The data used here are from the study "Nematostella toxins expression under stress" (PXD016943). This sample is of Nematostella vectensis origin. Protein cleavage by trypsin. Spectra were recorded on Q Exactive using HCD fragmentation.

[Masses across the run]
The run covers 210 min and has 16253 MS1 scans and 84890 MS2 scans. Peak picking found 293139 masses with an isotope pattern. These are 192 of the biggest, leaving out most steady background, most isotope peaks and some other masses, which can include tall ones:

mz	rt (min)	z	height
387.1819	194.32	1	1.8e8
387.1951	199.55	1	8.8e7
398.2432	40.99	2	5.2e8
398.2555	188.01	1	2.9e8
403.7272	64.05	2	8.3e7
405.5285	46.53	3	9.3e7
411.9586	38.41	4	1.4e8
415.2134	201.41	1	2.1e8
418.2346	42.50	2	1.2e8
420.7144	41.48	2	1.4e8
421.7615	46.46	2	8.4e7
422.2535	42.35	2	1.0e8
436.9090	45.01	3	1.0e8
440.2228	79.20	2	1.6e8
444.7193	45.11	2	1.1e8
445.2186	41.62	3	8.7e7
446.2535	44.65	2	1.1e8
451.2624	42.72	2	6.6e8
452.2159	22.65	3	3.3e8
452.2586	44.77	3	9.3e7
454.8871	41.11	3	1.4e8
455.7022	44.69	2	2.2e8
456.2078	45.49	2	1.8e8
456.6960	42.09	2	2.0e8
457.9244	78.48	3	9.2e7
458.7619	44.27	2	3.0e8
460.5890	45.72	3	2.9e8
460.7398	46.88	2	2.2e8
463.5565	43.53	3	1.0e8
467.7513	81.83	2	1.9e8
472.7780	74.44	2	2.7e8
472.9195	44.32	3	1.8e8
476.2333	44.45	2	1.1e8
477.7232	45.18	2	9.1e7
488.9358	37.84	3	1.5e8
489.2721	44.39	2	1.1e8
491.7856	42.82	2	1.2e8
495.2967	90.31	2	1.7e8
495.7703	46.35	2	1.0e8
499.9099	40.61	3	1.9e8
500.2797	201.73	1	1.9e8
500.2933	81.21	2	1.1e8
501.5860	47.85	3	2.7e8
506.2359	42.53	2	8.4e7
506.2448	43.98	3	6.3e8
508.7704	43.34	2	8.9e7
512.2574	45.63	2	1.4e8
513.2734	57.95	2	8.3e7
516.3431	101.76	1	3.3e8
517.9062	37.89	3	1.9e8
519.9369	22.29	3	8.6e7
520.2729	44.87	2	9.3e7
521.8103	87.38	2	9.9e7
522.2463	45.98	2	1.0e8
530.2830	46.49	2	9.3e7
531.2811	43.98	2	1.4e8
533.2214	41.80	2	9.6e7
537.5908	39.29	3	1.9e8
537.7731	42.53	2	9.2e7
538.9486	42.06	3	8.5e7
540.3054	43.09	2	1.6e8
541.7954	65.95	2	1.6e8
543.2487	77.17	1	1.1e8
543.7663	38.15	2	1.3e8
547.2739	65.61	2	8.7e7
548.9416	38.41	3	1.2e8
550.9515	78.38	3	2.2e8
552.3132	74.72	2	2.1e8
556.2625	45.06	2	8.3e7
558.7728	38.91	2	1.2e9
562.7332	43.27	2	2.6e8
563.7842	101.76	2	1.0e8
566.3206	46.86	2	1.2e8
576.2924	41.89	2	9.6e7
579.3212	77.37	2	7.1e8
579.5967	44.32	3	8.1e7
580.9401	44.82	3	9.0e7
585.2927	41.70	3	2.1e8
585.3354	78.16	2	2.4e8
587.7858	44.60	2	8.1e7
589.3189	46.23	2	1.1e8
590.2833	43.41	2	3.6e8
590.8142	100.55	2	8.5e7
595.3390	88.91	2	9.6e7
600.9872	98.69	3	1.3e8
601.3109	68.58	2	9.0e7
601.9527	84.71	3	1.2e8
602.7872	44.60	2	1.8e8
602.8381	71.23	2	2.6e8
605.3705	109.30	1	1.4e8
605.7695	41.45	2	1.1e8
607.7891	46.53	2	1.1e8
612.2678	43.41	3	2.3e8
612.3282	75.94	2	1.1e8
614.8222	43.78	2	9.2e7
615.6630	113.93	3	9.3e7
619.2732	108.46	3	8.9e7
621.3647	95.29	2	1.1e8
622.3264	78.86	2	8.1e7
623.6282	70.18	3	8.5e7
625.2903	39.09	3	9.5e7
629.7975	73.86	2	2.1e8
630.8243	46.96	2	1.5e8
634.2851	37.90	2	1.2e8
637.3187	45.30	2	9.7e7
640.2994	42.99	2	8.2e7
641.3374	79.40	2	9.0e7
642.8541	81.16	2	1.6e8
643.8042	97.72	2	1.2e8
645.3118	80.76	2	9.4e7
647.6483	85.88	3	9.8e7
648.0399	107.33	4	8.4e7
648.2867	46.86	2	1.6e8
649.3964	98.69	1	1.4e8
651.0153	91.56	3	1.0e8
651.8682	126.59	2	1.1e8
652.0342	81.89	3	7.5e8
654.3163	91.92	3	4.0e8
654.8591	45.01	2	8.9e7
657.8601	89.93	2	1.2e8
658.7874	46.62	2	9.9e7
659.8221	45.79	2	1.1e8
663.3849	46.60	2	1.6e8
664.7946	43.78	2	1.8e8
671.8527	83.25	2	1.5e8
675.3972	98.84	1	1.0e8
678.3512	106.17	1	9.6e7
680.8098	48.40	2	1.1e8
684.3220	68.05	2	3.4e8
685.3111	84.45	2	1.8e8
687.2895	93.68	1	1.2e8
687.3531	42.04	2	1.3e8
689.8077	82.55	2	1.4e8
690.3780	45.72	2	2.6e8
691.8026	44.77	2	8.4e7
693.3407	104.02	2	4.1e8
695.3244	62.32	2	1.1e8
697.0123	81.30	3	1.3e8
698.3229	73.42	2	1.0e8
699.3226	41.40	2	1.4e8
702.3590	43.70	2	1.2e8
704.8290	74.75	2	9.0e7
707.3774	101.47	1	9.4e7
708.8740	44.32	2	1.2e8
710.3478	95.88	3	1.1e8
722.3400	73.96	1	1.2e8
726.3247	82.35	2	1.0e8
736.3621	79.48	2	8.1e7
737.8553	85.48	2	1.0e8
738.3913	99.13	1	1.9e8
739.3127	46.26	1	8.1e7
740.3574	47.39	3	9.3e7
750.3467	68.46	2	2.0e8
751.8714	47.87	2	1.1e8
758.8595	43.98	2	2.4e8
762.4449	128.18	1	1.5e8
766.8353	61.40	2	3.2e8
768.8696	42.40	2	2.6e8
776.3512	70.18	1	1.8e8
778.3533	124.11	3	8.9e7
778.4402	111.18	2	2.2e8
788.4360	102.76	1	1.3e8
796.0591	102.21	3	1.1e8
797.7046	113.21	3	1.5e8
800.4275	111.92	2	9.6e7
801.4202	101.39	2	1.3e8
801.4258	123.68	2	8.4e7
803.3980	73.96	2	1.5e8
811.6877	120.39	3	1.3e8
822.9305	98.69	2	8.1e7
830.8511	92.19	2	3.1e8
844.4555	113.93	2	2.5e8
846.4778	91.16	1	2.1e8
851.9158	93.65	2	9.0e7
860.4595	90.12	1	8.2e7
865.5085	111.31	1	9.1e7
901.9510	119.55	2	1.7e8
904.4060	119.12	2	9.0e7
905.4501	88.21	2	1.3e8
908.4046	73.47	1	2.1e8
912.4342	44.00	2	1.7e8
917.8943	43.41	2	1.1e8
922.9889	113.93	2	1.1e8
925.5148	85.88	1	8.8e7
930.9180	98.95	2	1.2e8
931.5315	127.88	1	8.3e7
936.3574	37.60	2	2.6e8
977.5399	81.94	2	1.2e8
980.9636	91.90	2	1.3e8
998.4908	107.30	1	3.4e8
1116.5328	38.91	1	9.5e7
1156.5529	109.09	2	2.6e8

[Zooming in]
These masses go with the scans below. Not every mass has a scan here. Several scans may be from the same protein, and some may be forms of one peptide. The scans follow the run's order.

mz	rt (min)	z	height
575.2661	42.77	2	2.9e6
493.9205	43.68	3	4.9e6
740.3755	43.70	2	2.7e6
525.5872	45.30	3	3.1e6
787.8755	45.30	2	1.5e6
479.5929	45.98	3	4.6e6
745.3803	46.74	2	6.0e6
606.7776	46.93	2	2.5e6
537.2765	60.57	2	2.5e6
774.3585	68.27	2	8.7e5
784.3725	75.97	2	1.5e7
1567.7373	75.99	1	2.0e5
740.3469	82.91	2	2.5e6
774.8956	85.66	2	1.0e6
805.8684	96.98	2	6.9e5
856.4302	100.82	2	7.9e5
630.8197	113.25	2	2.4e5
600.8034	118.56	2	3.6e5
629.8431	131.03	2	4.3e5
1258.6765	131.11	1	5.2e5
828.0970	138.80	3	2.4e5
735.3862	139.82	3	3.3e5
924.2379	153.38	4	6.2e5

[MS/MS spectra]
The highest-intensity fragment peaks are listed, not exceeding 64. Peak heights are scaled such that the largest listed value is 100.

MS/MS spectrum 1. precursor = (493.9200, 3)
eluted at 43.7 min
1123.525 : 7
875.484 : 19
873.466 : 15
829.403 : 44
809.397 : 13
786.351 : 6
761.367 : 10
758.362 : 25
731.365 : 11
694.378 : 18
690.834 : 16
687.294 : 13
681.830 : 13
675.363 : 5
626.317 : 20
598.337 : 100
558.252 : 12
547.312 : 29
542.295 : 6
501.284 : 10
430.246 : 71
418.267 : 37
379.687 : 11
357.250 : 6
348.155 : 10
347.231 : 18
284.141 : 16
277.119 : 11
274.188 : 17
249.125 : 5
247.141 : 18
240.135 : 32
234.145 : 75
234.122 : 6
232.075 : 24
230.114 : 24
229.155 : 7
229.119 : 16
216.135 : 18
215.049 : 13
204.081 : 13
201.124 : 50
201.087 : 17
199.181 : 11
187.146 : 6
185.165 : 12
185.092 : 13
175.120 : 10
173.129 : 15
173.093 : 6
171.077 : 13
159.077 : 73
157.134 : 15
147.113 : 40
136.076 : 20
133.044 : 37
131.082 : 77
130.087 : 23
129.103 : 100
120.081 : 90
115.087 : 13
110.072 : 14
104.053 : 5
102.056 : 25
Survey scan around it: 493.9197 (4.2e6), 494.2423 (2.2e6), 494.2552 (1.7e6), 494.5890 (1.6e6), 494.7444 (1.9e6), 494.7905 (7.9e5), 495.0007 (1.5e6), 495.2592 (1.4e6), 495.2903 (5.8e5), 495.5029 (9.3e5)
Peak identities: 129.103 [y1-H2O], 120.081 [imm F], 234.145 [y2], 201.124 [a2], 147.113 [y1], 418.267 [y4], 547.312 [y5], 102.056 [imm E], 130.087 [y1-NH3], 626.317 [y11²⁺], 694.378 [y6], 216.135 [y2-H2O], 347.231 [y3], 690.834 [y12²⁺], 229.119 [b2], 809.397 [y7], 681.830 [y12-H2O²⁺], 558.252 [b10-H2O²⁺], 348.155 [internal-FEA], 1123.525 [y10], 542.295 [b5]
Candidate sequences: {"VEKGQEDFEAISK": "high"}
Likely also present: SAAC[Carbamidomethyl]PAPWK (2+), giving 159.077 [b2], 230.114 [b3], 430.246 [y3], 501.284 [y4], 598.337 [y5], 758.362 [y6], 829.403 [y7]

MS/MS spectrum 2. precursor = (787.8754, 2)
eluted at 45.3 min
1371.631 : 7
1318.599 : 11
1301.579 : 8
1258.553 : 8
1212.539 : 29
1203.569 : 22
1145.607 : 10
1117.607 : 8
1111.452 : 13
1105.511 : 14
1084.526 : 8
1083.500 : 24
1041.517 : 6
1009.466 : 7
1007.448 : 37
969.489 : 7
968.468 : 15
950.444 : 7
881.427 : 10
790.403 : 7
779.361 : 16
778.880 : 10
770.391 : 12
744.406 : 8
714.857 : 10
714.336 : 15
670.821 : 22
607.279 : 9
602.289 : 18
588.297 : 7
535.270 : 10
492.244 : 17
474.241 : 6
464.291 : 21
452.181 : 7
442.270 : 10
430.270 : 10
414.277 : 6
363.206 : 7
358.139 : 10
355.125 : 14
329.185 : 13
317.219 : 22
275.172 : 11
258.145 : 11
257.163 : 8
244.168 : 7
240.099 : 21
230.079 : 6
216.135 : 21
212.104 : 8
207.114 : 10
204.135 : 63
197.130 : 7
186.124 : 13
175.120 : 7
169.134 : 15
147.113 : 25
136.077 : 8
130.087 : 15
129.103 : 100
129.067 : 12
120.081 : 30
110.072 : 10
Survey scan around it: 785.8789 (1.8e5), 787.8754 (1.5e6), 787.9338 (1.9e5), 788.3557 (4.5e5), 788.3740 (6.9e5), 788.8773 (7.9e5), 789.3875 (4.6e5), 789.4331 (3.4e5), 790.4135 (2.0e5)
Peak identities: 129.103 [y1-H2O], 204.135 [y2], 120.081 [imm F], 1212.539 [y11], 147.113 [y1], 1083.500 [y10], 670.821 [y12²⁺], 317.219 [y3], 464.291 [y4], 216.135 [internal-SK], 492.244 [b4], 779.361 [p-NH3²⁺], 714.336 [y13²⁺], 968.468 [y9], 130.087 [y1-NH3], 1111.452 [b10], 186.124 [y2-H2O], 258.145 [internal-KE], 881.427 [y8], 207.114 [a2], 607.279 [b5], 363.206 [b3], 474.241 [b4-H2O]
Candidate sequences: {"FSKEDSNSTDFIGK": "high"}

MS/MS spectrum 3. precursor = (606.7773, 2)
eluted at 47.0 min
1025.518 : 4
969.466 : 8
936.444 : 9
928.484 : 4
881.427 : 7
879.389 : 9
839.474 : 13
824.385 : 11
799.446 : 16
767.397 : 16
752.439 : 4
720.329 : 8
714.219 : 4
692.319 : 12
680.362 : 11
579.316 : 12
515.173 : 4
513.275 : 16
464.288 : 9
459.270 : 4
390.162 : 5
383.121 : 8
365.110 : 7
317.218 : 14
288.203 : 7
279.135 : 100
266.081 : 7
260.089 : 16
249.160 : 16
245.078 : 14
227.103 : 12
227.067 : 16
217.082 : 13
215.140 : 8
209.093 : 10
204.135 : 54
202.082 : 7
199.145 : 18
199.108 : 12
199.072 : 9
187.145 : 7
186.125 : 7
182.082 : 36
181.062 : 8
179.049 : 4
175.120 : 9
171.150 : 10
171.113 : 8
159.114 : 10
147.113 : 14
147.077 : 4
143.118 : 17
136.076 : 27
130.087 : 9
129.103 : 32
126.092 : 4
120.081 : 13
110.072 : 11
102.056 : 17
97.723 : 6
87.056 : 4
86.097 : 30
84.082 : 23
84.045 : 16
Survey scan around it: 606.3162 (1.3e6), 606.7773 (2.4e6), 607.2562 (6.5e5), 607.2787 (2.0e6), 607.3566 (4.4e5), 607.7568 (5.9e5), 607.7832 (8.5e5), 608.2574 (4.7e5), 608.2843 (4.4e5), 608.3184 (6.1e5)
Compared with scan 2, this peptide measures about 362.20 Da lighter. The peaks in common include that scan's y1, y2, y3, y4 and y8. Moved by the same mass: that scan's b5 to 245.078 (b2 here).
Peak identities: 204.135 [y2], 129.103 [y1-H2O], 86.097 [imm L/I], 84.082 [imm K-NH3], 102.056 [a1], 227.067 [b2-H2O], 84.045 [imm E-H2O], 767.397 [y7], 245.078 [b2], 147.113 [y1], 317.218 [y3], 120.081 [imm F], 217.082 [a2], 579.316 [y5], 680.362 [y6], 464.288 [y4], 130.087 [y1-NH3], 186.125 [y2-H2O], 881.427 [y8], 390.162 [internal-SNST], 515.173 [b5-H2O], 87.056 [imm N]
Candidate sequences: {"EDSNSTDFIGK": "high"}

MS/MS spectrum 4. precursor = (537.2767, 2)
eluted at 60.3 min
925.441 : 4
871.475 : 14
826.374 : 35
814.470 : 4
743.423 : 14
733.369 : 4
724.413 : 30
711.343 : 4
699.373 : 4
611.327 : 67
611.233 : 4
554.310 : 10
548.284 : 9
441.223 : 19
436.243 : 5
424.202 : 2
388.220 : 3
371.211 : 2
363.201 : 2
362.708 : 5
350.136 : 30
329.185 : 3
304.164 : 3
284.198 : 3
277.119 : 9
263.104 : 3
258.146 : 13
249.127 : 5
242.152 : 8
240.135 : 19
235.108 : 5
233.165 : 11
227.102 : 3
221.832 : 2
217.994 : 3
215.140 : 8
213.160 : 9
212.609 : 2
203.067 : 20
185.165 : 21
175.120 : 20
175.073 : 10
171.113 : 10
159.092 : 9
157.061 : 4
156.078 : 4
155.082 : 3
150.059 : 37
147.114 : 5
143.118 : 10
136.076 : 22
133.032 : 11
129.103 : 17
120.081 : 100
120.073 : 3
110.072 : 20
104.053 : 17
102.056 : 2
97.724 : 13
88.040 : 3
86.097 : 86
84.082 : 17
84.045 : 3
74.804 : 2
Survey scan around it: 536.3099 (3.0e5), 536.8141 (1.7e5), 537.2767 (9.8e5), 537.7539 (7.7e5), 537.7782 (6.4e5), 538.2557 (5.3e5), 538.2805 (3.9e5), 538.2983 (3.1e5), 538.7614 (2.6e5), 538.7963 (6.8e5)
Peak identities: 120.081 [imm F], 86.097 [imm L/I], 611.327 [y5], 724.413 [y6], 350.136 [b3], 203.067 [b2], 175.120 [y1], 110.072 [imm H], 441.223 [y3], 871.475 [y7], 143.118 [internal-LG-CO], 171.113 [internal-LG], 554.310 [y4], 175.073 [a2], 362.708 [y6²⁺], 436.243 [y7²⁺], 235.108 [internal-DF-CO], 304.164 [y2], 263.104 [internal-DF], 84.045 [imm E-H2O], 88.040 [imm D], 284.198 [internal-LGL], 102.056 [imm E], 424.202 [y3-NH3]
Candidate sequences: {"SDFLGLHER": "high"}

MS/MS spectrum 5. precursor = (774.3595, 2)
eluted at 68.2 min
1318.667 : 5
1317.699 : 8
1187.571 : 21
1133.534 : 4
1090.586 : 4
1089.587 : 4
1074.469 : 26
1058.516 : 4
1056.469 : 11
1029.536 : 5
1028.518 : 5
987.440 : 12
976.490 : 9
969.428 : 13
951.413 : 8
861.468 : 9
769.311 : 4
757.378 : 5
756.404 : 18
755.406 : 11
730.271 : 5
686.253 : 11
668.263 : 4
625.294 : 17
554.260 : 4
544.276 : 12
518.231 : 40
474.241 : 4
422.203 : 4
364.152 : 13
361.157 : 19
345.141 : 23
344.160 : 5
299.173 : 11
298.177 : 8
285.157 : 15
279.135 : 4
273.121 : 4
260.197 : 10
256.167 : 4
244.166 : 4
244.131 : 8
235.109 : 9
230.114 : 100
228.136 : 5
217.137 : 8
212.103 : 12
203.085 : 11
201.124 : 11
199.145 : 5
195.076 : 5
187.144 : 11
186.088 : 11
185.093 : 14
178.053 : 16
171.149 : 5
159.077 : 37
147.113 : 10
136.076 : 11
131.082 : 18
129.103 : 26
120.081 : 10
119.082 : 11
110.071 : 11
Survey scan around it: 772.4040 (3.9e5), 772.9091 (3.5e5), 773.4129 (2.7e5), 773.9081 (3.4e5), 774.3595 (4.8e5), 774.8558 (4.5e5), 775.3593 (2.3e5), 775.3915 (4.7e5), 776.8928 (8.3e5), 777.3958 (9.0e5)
Peak identities: 230.114 [b3], 159.077 [b2], 1074.469 [y10], 1187.571 [y11], 361.157 [b4], 131.082 [a2], 969.428 [y9-H2O], 212.103 [b3-H2O], 987.440 [y9], 544.276 [y5], 1056.469 [y10-H2O], 201.124 [y2-H2O], 110.071 [imm H], 273.121 [internal-SNA], 474.241 [b5]
Candidate sequences: {"SAAMLSNAEEHTSLS": "fairly high"}

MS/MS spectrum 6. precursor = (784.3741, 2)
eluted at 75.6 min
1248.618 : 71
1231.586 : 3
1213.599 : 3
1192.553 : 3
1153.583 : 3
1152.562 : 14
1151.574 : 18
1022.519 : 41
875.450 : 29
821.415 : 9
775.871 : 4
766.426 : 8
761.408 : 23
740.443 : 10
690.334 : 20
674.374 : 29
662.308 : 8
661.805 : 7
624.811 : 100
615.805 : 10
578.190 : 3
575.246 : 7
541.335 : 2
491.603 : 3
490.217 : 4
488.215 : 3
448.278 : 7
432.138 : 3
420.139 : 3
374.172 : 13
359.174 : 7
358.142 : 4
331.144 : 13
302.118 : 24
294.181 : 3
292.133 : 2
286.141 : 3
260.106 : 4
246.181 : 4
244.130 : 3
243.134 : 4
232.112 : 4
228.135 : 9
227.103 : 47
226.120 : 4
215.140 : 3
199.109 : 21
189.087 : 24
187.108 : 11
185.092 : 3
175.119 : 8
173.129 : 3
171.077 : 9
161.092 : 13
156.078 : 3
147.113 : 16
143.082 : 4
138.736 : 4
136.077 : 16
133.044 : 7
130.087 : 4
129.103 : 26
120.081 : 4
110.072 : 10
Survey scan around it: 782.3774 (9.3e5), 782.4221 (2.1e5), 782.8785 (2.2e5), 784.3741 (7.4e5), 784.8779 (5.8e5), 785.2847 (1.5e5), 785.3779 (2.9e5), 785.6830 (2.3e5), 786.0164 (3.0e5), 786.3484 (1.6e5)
Peak identities: 624.811 [y11²⁺], 1248.618 [y11], 227.103 [internal-PE], 1022.519 [y9], 674.374 [y6], 875.450 [y8], 129.103 [y1-H2O], 189.087 [b2], 302.118 [b3-H2O], 761.408 [y7], 199.109 [internal-PE-CO], 690.334 [y12²⁺], 147.113 [y1], 161.092 [a2], 374.172 [internal-PEF], 615.805 [y11-H2O²⁺], 171.077 [b2-H2O], 575.246 [internal-PEFNS], 448.278 [y4], 246.181 [y2], 130.087 [y1-NH3], 358.142 [internal-MPE], 120.081 [imm F], 488.215 [internal-PEFN], 1231.586 [y11-NH3], 185.092 [internal-SP], 292.133 [a3]
Candidate sequences: {"TSMPEFNSPETTVK": "high"}

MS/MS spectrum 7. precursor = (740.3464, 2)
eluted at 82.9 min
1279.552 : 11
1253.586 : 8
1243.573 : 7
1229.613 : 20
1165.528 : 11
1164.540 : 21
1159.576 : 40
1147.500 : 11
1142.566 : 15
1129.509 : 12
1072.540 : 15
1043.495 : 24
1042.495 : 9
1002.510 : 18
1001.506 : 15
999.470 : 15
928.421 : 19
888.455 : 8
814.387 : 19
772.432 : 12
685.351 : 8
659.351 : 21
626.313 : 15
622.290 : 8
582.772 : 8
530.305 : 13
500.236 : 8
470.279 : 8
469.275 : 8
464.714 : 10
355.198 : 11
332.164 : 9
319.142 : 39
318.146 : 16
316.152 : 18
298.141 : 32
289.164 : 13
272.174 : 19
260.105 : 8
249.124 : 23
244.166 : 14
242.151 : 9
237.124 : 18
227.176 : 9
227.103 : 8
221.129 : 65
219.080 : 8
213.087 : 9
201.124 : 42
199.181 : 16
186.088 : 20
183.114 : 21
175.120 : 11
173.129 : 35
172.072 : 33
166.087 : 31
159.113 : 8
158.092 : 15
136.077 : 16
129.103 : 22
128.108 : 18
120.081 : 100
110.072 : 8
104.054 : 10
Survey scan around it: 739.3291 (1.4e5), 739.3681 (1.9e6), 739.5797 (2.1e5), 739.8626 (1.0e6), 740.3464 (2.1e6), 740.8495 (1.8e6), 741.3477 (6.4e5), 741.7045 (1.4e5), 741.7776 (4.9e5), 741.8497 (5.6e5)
Peak identities: 120.081 [imm F], 201.124 [b2], 173.129 [a2], 298.141 [b3-H2O], 166.087 [y1], 183.114 [b2-H2O], 1164.540 [y11], 316.152 [b3], 237.124 [y2], 626.313 [internal-PEKVGD], 1129.509 [b11], 1279.552 [y12], 355.198 [internal-PEK], 1147.500 [y11-NH3], 104.054 [imm M], 622.290 [b12²⁺], 582.772 [y11²⁺], 1243.573 [b12]
Candidate sequences: {"VTDPEKVGDGMNAF": "low"}

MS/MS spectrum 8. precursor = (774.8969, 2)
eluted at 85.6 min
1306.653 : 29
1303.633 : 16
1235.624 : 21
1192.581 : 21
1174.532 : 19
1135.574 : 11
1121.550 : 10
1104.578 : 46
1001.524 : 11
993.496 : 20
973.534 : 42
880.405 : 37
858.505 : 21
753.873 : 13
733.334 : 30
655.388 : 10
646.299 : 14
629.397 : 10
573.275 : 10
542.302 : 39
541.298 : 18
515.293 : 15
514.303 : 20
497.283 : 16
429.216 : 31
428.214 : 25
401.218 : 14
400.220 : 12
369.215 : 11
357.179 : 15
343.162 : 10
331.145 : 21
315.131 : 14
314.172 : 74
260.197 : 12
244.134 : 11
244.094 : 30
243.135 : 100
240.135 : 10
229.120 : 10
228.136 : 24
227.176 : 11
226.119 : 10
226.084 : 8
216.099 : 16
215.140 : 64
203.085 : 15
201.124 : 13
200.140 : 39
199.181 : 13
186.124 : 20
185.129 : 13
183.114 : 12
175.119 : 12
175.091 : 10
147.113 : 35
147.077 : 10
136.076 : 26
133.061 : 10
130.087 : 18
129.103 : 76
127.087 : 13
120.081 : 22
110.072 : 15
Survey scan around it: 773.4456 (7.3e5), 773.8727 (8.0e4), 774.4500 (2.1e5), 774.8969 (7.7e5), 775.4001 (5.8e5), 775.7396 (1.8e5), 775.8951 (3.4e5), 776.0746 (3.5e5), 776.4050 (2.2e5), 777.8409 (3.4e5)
Peak identities: 243.135 [b2], 129.103 [y1-H2O], 314.172 [b3], 215.140 [a2], 1104.578 [y9], 973.534 [y8], 147.113 [y1], 1306.653 [y11], 1235.624 [y10], 858.505 [y7], 130.087 [y1-NH3], 260.197 [y2], 629.397 [y5]
Candidate sequences: {"LEAMMDTQQQLIK": "high"}

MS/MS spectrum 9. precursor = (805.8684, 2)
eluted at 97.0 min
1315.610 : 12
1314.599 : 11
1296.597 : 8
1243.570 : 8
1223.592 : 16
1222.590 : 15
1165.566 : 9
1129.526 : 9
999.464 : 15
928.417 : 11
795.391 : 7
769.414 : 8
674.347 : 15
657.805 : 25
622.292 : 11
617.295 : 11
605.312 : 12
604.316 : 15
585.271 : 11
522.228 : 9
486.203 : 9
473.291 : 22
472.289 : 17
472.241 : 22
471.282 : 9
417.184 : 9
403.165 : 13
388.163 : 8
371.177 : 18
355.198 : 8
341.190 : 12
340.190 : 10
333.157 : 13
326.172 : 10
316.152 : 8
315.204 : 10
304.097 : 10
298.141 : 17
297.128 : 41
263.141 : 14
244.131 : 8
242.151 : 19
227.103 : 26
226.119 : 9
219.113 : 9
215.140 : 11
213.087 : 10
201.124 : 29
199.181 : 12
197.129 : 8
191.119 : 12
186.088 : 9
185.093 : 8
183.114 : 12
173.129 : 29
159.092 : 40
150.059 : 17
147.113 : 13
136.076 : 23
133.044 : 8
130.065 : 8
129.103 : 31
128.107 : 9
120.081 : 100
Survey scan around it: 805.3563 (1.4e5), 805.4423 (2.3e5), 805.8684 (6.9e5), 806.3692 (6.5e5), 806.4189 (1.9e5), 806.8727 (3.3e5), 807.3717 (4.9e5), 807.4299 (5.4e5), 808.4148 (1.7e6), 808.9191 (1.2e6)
Peak identities: 120.081 [imm F], 297.128 [y2], 201.124 [b2], 173.129 [a2], 657.805 [b13²⁺], 150.059 [y1], 298.141 [b3-H2O], 333.157 [internal-NAF], 183.114 [b2-H2O], 1315.610 [b13+i], 1314.599 [b13], 622.292 [b12²⁺], 304.097 [internal-DGM], 1129.526 [b11], 355.198 [internal-PEK], 316.152 [b3], 1296.597 [b13-H2O], 1243.570 [b12], 769.414 [b7]
Candidate sequences: {"VTDPEKVGDGMNAFM": "high"}

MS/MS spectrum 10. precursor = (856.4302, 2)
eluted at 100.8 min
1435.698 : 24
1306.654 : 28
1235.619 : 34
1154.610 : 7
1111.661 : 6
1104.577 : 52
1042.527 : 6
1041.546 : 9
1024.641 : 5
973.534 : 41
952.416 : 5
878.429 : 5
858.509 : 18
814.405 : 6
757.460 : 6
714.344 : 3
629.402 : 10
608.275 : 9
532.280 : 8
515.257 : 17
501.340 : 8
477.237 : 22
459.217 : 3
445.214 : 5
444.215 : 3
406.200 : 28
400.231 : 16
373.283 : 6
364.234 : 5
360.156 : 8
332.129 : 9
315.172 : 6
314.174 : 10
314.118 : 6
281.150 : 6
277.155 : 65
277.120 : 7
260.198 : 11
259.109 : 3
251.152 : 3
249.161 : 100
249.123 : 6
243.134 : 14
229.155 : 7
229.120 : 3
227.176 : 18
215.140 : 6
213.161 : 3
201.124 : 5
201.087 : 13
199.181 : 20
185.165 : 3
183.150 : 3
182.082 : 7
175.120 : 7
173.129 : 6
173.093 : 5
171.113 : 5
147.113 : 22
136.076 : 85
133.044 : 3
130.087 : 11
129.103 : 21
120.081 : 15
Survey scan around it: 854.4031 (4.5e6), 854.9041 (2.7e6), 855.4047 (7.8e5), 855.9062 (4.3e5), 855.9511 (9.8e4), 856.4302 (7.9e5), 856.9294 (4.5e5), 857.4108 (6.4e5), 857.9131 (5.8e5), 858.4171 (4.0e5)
Relative to scan 8, this peptide measures about 163.07 Da heavier. The peaks in common include scan 8's y1, y2, y5, y7, y8, y9, y10 and y11. Moved by the same mass: scan 8's b2 to 406.200 (b3 here), b3 to 477.237 (b4 here).
Peak identities: 249.161 [a2], 136.076 [imm Y], 277.155 [b2], 1104.577 [y9], 973.534 [y8], 1235.619 [y10], 1306.654 [y11], 406.200 [b3], 1435.698 [y12], 477.237 [b4], 147.113 [y1], 129.103 [y1-H2O], 199.181 [internal-LI-CO], 227.176 [internal-LI], 858.509 [y7], 243.134 [internal-LE], 201.087 [internal-EA], 130.087 [y1-NH3], 260.198 [y2], 314.174 [internal-LEA], 629.402 [y5], 608.275 [b5], 332.129 [internal-EAM], 501.340 [y4], 314.118 [internal-EAM-H2O], 757.460 [y6], 373.283 [y3], 215.140 [internal-LE-CO], 173.093 [internal-EA-CO], 445.214 [internal-LEAM]
Candidate sequences: {"YLEAMMDTQQQLIK": "high"}

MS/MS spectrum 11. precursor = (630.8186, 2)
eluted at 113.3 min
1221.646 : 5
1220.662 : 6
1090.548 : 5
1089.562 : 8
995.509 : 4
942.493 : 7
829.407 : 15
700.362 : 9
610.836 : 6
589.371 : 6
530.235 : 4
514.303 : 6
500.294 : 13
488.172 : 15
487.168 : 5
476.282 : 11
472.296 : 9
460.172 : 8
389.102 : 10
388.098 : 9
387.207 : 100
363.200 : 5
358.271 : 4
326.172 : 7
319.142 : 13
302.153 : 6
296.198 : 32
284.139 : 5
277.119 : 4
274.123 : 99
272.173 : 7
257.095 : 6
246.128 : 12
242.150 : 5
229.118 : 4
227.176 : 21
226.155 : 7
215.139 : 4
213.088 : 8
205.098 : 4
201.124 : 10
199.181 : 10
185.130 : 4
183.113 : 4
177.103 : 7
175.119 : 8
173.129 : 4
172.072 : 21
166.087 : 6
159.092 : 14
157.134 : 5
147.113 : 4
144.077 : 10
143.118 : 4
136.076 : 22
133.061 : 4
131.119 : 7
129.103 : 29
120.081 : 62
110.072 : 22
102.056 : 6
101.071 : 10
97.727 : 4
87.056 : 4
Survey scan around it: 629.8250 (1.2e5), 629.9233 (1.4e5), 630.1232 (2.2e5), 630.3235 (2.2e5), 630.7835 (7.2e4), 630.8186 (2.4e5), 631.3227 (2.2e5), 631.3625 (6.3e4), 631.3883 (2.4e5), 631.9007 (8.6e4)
Peak identities: 120.081 [imm F], 172.072 [b1], 829.407 [y7], 319.142 [b2], 101.071 [imm Q], 144.077 [a1], 700.362 [y6], 1089.562 [y9], 175.119 [y1], 942.493 [y8], 272.173 [y2], 102.056 [imm E], 514.303 [y4]
Candidate sequences: {"[Carbamyl]-QFLEADELPR": "medium"}

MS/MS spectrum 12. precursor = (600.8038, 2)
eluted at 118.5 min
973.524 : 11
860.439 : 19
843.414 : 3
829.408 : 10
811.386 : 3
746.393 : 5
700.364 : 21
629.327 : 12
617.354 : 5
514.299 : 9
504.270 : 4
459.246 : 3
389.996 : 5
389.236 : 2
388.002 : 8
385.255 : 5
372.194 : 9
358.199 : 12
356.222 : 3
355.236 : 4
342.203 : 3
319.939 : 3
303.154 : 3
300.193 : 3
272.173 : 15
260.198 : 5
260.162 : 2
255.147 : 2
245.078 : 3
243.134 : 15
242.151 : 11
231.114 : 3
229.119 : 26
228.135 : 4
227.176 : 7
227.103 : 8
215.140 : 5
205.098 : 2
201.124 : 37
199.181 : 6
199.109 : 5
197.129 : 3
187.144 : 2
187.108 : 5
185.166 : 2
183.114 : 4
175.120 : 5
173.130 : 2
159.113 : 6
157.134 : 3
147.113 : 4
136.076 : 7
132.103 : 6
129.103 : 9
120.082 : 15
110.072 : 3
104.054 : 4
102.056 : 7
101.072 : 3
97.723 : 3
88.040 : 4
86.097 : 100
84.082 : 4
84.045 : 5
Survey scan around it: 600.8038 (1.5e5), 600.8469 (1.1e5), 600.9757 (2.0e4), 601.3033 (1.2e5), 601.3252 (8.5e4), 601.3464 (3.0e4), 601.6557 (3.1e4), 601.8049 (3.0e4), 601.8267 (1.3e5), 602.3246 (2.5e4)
Peak identities: 86.097 [imm L/I], 700.364 [y6], 120.082 [imm F], 272.173 [y2], 243.134 [internal-LE], 629.327 [y5], 829.408 [y7], 372.194 [b3], 514.299 [y4], 102.056 [imm E], 84.045 [a1], 385.255 [y3], 175.120 [y1], 215.140 [internal-LE-CO], 88.040 [imm D], 231.114 [a2], 245.078 [internal-DE], 101.072 [imm Q], 255.147 [y2-NH3]
Candidate sequences: {"[Gln->pyro-Glu]-QFLEADELPR": "high"}

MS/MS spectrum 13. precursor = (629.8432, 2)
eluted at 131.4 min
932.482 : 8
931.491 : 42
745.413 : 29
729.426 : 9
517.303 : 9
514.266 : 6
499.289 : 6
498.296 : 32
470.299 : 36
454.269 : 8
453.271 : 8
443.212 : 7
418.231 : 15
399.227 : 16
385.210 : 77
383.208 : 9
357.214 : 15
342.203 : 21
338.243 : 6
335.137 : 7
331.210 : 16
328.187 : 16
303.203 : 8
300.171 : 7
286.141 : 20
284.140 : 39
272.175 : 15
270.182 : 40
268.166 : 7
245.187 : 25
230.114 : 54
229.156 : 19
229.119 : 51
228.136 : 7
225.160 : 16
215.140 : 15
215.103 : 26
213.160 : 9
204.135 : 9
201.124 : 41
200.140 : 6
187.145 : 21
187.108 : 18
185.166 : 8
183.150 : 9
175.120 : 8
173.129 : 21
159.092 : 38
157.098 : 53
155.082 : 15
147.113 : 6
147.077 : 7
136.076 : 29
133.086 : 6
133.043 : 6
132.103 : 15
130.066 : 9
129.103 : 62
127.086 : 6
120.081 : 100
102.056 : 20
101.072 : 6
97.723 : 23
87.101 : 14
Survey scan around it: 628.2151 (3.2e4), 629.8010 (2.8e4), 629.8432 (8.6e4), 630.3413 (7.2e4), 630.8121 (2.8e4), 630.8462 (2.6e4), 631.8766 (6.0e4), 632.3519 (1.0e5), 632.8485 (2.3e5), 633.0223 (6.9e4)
Peak identities: 129.103 [y1-H2O], 931.491 [y8], 159.092 [imm W], 745.413 [y7], 215.103 [b2], 187.108 [a2], 328.187 [b3], 418.231 [y4], 204.135 [y2], 517.303 [y5], 303.203 [y3], 514.266 [b4], 147.113 [y1], 499.289 [y5-H2O]
Candidate sequences: {"VDIWDIVDVGK": "high"}

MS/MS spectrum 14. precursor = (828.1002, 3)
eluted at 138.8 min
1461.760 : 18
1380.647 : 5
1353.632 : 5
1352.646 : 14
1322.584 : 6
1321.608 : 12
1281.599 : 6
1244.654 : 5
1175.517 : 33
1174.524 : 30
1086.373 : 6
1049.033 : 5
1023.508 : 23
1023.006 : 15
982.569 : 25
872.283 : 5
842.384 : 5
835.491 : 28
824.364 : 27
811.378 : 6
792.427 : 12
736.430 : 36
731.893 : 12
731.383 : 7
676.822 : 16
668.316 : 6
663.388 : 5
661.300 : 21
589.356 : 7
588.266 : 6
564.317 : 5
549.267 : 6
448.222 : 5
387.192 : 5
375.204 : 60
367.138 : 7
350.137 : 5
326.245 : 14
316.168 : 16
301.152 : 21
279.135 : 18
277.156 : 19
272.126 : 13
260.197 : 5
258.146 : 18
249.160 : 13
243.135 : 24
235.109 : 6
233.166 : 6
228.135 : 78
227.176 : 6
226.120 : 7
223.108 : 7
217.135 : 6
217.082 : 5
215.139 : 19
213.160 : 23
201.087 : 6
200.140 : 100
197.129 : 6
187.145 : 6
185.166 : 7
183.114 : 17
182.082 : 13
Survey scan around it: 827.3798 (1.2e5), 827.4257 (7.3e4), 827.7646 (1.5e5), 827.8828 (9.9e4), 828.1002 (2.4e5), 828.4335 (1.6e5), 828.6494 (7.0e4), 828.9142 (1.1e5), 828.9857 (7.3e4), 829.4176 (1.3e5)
Peak identities: 736.430 [y6], 835.491 [y7], 982.569 [y8], 243.135 [b2], 215.139 [a2], 676.822 [b12²⁺], 1352.646 [b12], 792.427 [b7], 589.356 [y5], 187.145 [y3²⁺], 668.316 [b12-NH3²⁺], 1244.654 [y10], 663.388 [b6], 564.317 [b5], 260.197 [y2]
Candidate sequences: {"IEALHVEQSETDFFVFSELLK picked at isotope +1": "high"}

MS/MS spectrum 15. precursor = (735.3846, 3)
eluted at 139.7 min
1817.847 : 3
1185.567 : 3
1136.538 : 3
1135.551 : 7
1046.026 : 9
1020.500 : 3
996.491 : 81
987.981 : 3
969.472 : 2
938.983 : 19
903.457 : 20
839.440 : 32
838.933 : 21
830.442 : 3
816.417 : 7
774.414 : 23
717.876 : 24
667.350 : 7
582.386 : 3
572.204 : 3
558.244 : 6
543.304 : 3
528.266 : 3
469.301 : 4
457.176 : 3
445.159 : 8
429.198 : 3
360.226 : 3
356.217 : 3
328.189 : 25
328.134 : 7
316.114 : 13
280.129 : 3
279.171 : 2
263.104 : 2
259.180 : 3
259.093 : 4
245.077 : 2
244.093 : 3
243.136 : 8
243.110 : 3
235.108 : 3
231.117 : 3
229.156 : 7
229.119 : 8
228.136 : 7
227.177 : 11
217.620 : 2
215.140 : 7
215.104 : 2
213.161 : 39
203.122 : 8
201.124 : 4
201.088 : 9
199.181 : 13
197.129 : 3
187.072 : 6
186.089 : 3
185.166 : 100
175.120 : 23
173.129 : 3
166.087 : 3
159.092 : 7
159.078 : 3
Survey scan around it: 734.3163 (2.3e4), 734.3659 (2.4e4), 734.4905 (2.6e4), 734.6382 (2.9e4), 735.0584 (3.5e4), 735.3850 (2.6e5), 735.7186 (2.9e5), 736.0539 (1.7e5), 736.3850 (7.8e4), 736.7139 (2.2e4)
Peak identities: 185.166 [a2], 996.491 [y17²⁺], 213.161 [b2], 839.440 [y14²⁺+i], 328.189 [b3], 717.876 [y12²⁺], 175.120 [y1], 774.414 [y13²⁺], 838.933 [y14²⁺], 903.457 [y15²⁺], 938.983 [y16²⁺], 316.114 [internal-DAE], 201.088 [internal-AE], 1046.026 [y18²⁺], 445.159 [internal-DAEE], 243.136 [internal-EI], 215.140 [internal-IT], 228.136 [internal-IN], 667.350 [y11²⁺], 187.072 [internal-DA], 201.124 [internal-SL], 259.093 [internal-EE], 235.108 [internal-SF], 197.129 [internal-IT-H2O], 987.981 [y17-NH3²⁺], 543.304 [y4], 528.266 [b5], 159.078 [internal-DA-CO], 173.129 [internal-SL-CO], 969.472 [y8-NH3], 215.104 [internal-VD]
Candidate sequences: {"LVDAEEITSFINSLERPDR": "high"}

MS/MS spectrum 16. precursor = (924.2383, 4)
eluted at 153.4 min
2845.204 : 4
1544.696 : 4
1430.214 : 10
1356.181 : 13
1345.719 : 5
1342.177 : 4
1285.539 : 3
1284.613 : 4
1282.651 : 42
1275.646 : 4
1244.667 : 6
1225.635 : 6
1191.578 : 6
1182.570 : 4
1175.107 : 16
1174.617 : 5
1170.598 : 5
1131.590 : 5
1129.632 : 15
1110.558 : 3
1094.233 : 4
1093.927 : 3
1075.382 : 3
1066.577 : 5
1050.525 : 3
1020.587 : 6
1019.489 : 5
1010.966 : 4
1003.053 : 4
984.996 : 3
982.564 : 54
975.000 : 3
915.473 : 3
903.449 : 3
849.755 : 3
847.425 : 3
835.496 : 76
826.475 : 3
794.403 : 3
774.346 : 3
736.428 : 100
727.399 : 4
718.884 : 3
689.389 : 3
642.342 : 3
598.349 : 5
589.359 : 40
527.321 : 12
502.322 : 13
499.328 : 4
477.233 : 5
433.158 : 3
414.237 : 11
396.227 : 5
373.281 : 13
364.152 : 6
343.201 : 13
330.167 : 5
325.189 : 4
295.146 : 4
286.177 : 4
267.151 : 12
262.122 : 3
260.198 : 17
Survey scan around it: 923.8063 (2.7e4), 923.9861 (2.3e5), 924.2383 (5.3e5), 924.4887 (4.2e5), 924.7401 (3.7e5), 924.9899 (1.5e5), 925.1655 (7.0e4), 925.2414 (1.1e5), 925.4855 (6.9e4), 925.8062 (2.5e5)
Peak identities: 736.428 [y6], 835.496 [y7], 982.564 [y8], 1282.651 [b23²⁺], 589.359 [y5], 260.198 [y2], 1129.632 [y9], 1356.181 [b24²⁺], 343.201 [internal-LTQ], 502.322 [y4], 373.281 [y3], 267.151 [internal-FF-CO], 527.321 [b5], 414.237 [b4], 1244.667 [y10], 364.152 [internal-TDF], 1345.719 [y11], 330.167 [internal-SEL], 1019.489 [y17-NH3²⁺], 1174.617 [b21²⁺], 1066.577 [b19²⁺], 396.227 [b4-H2O], 598.349 [b6], 477.233 [internal-FSEL], 325.189 [internal-LTQ-H2O], 286.177 [b3], 295.146 [internal-FF], 499.328 [a5], 727.399 [b7], 433.158 [internal-SETD], 826.475 [b8], 718.884 [b13-H2O²⁺]
Candidate sequences: {"ALTQLAEVEEKIEALHVEQSETDFFVFSELLK picked at isotope +1": "high"}

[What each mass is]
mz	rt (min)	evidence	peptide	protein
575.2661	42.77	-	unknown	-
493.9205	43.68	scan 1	VEKGQEDFEAISK	Sorting nexin-2 (A7SW17)
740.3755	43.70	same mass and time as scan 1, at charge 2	VEKGQEDFEAISK	Sorting nexin-2 (A7SW17)
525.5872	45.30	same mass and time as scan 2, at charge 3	FSKEDSNSTDFIGK	Sorting nexin-2 (A7SW17)
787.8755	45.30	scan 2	FSKEDSNSTDFIGK	Sorting nexin-2 (A7SW17)
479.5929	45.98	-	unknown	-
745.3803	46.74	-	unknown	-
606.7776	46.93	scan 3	EDSNSTDFIGK	Sorting nexin-2 (A7SW17)
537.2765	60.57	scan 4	SDFLGLHER	Sorting nexin-2 (A7SW17)
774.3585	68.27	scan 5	SAAMLSNAEEHTSLS	Sorting nexin-2 (A7SW17)
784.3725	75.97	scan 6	TSMPEFNSPETTVK	Sorting nexin-2 (A7SW17)
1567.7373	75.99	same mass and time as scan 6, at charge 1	TSMPEFNSPETTVK	Sorting nexin-2 (A7SW17)
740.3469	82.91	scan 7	VTDPEKVGDGMNAF (uncertain)	Sorting nexin-2 (A7SW17), if the peptide is right
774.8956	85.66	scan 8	LEAMMDTQQQLIK	Sorting nexin-2 (A7SW17)
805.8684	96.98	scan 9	VTDPEKVGDGMNAFM	Sorting nexin-2 (A7SW17)
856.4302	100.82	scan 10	YLEAMMDTQQQLIK	Sorting nexin-2 (A7SW17)
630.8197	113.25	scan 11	[Carbamyl]-QFLEADELPR (uncertain)	Sorting nexin-2 (A7SW17), if the peptide is right
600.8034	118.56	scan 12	[Gln->pyro-Glu]-QFLEADELPR	Sorting nexin-2 (A7SW17)
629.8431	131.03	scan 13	VDIWDIVDVGK	Uncharacterized protein (A7SHA4)
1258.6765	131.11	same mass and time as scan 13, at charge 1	VDIWDIVDVGK	Uncharacterized protein (A7SHA4)
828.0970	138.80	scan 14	IEALHVEQSETDFFVFSELLK picked at isotope +1	Sorting nexin-2 (A7SW17)
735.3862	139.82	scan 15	LVDAEEITSFINSLERPDR	Uncharacterized protein (A7SHA4)
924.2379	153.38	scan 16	ALTQLAEVEEKIEALHVEQSETDFFVFSELLK picked at isotope +1	Sorting nexin-2 (A7SW17)

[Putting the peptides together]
- Scans 1, 2, 3, 4, 5, 6, 8, 9, 10, 12, 14 and 16: 12 peptides of Sorting nexin-2 (NEMVEDRAFT_v1g134716, A7SW17). These scans cover residues 18-32, 40-53, 57-65, 93-106, 132-141, 219-233, 235-266, 329-341 and 365-378 of its 391 residues. Scans 7 and 11 may belong here too.
- Scans 13 and 15: 2 peptides of Uncharacterized protein (NEMVEDRAFT_v1g170634, A7SHA4). These scans cover residues 95-105 and 183-201 of its 268 residues.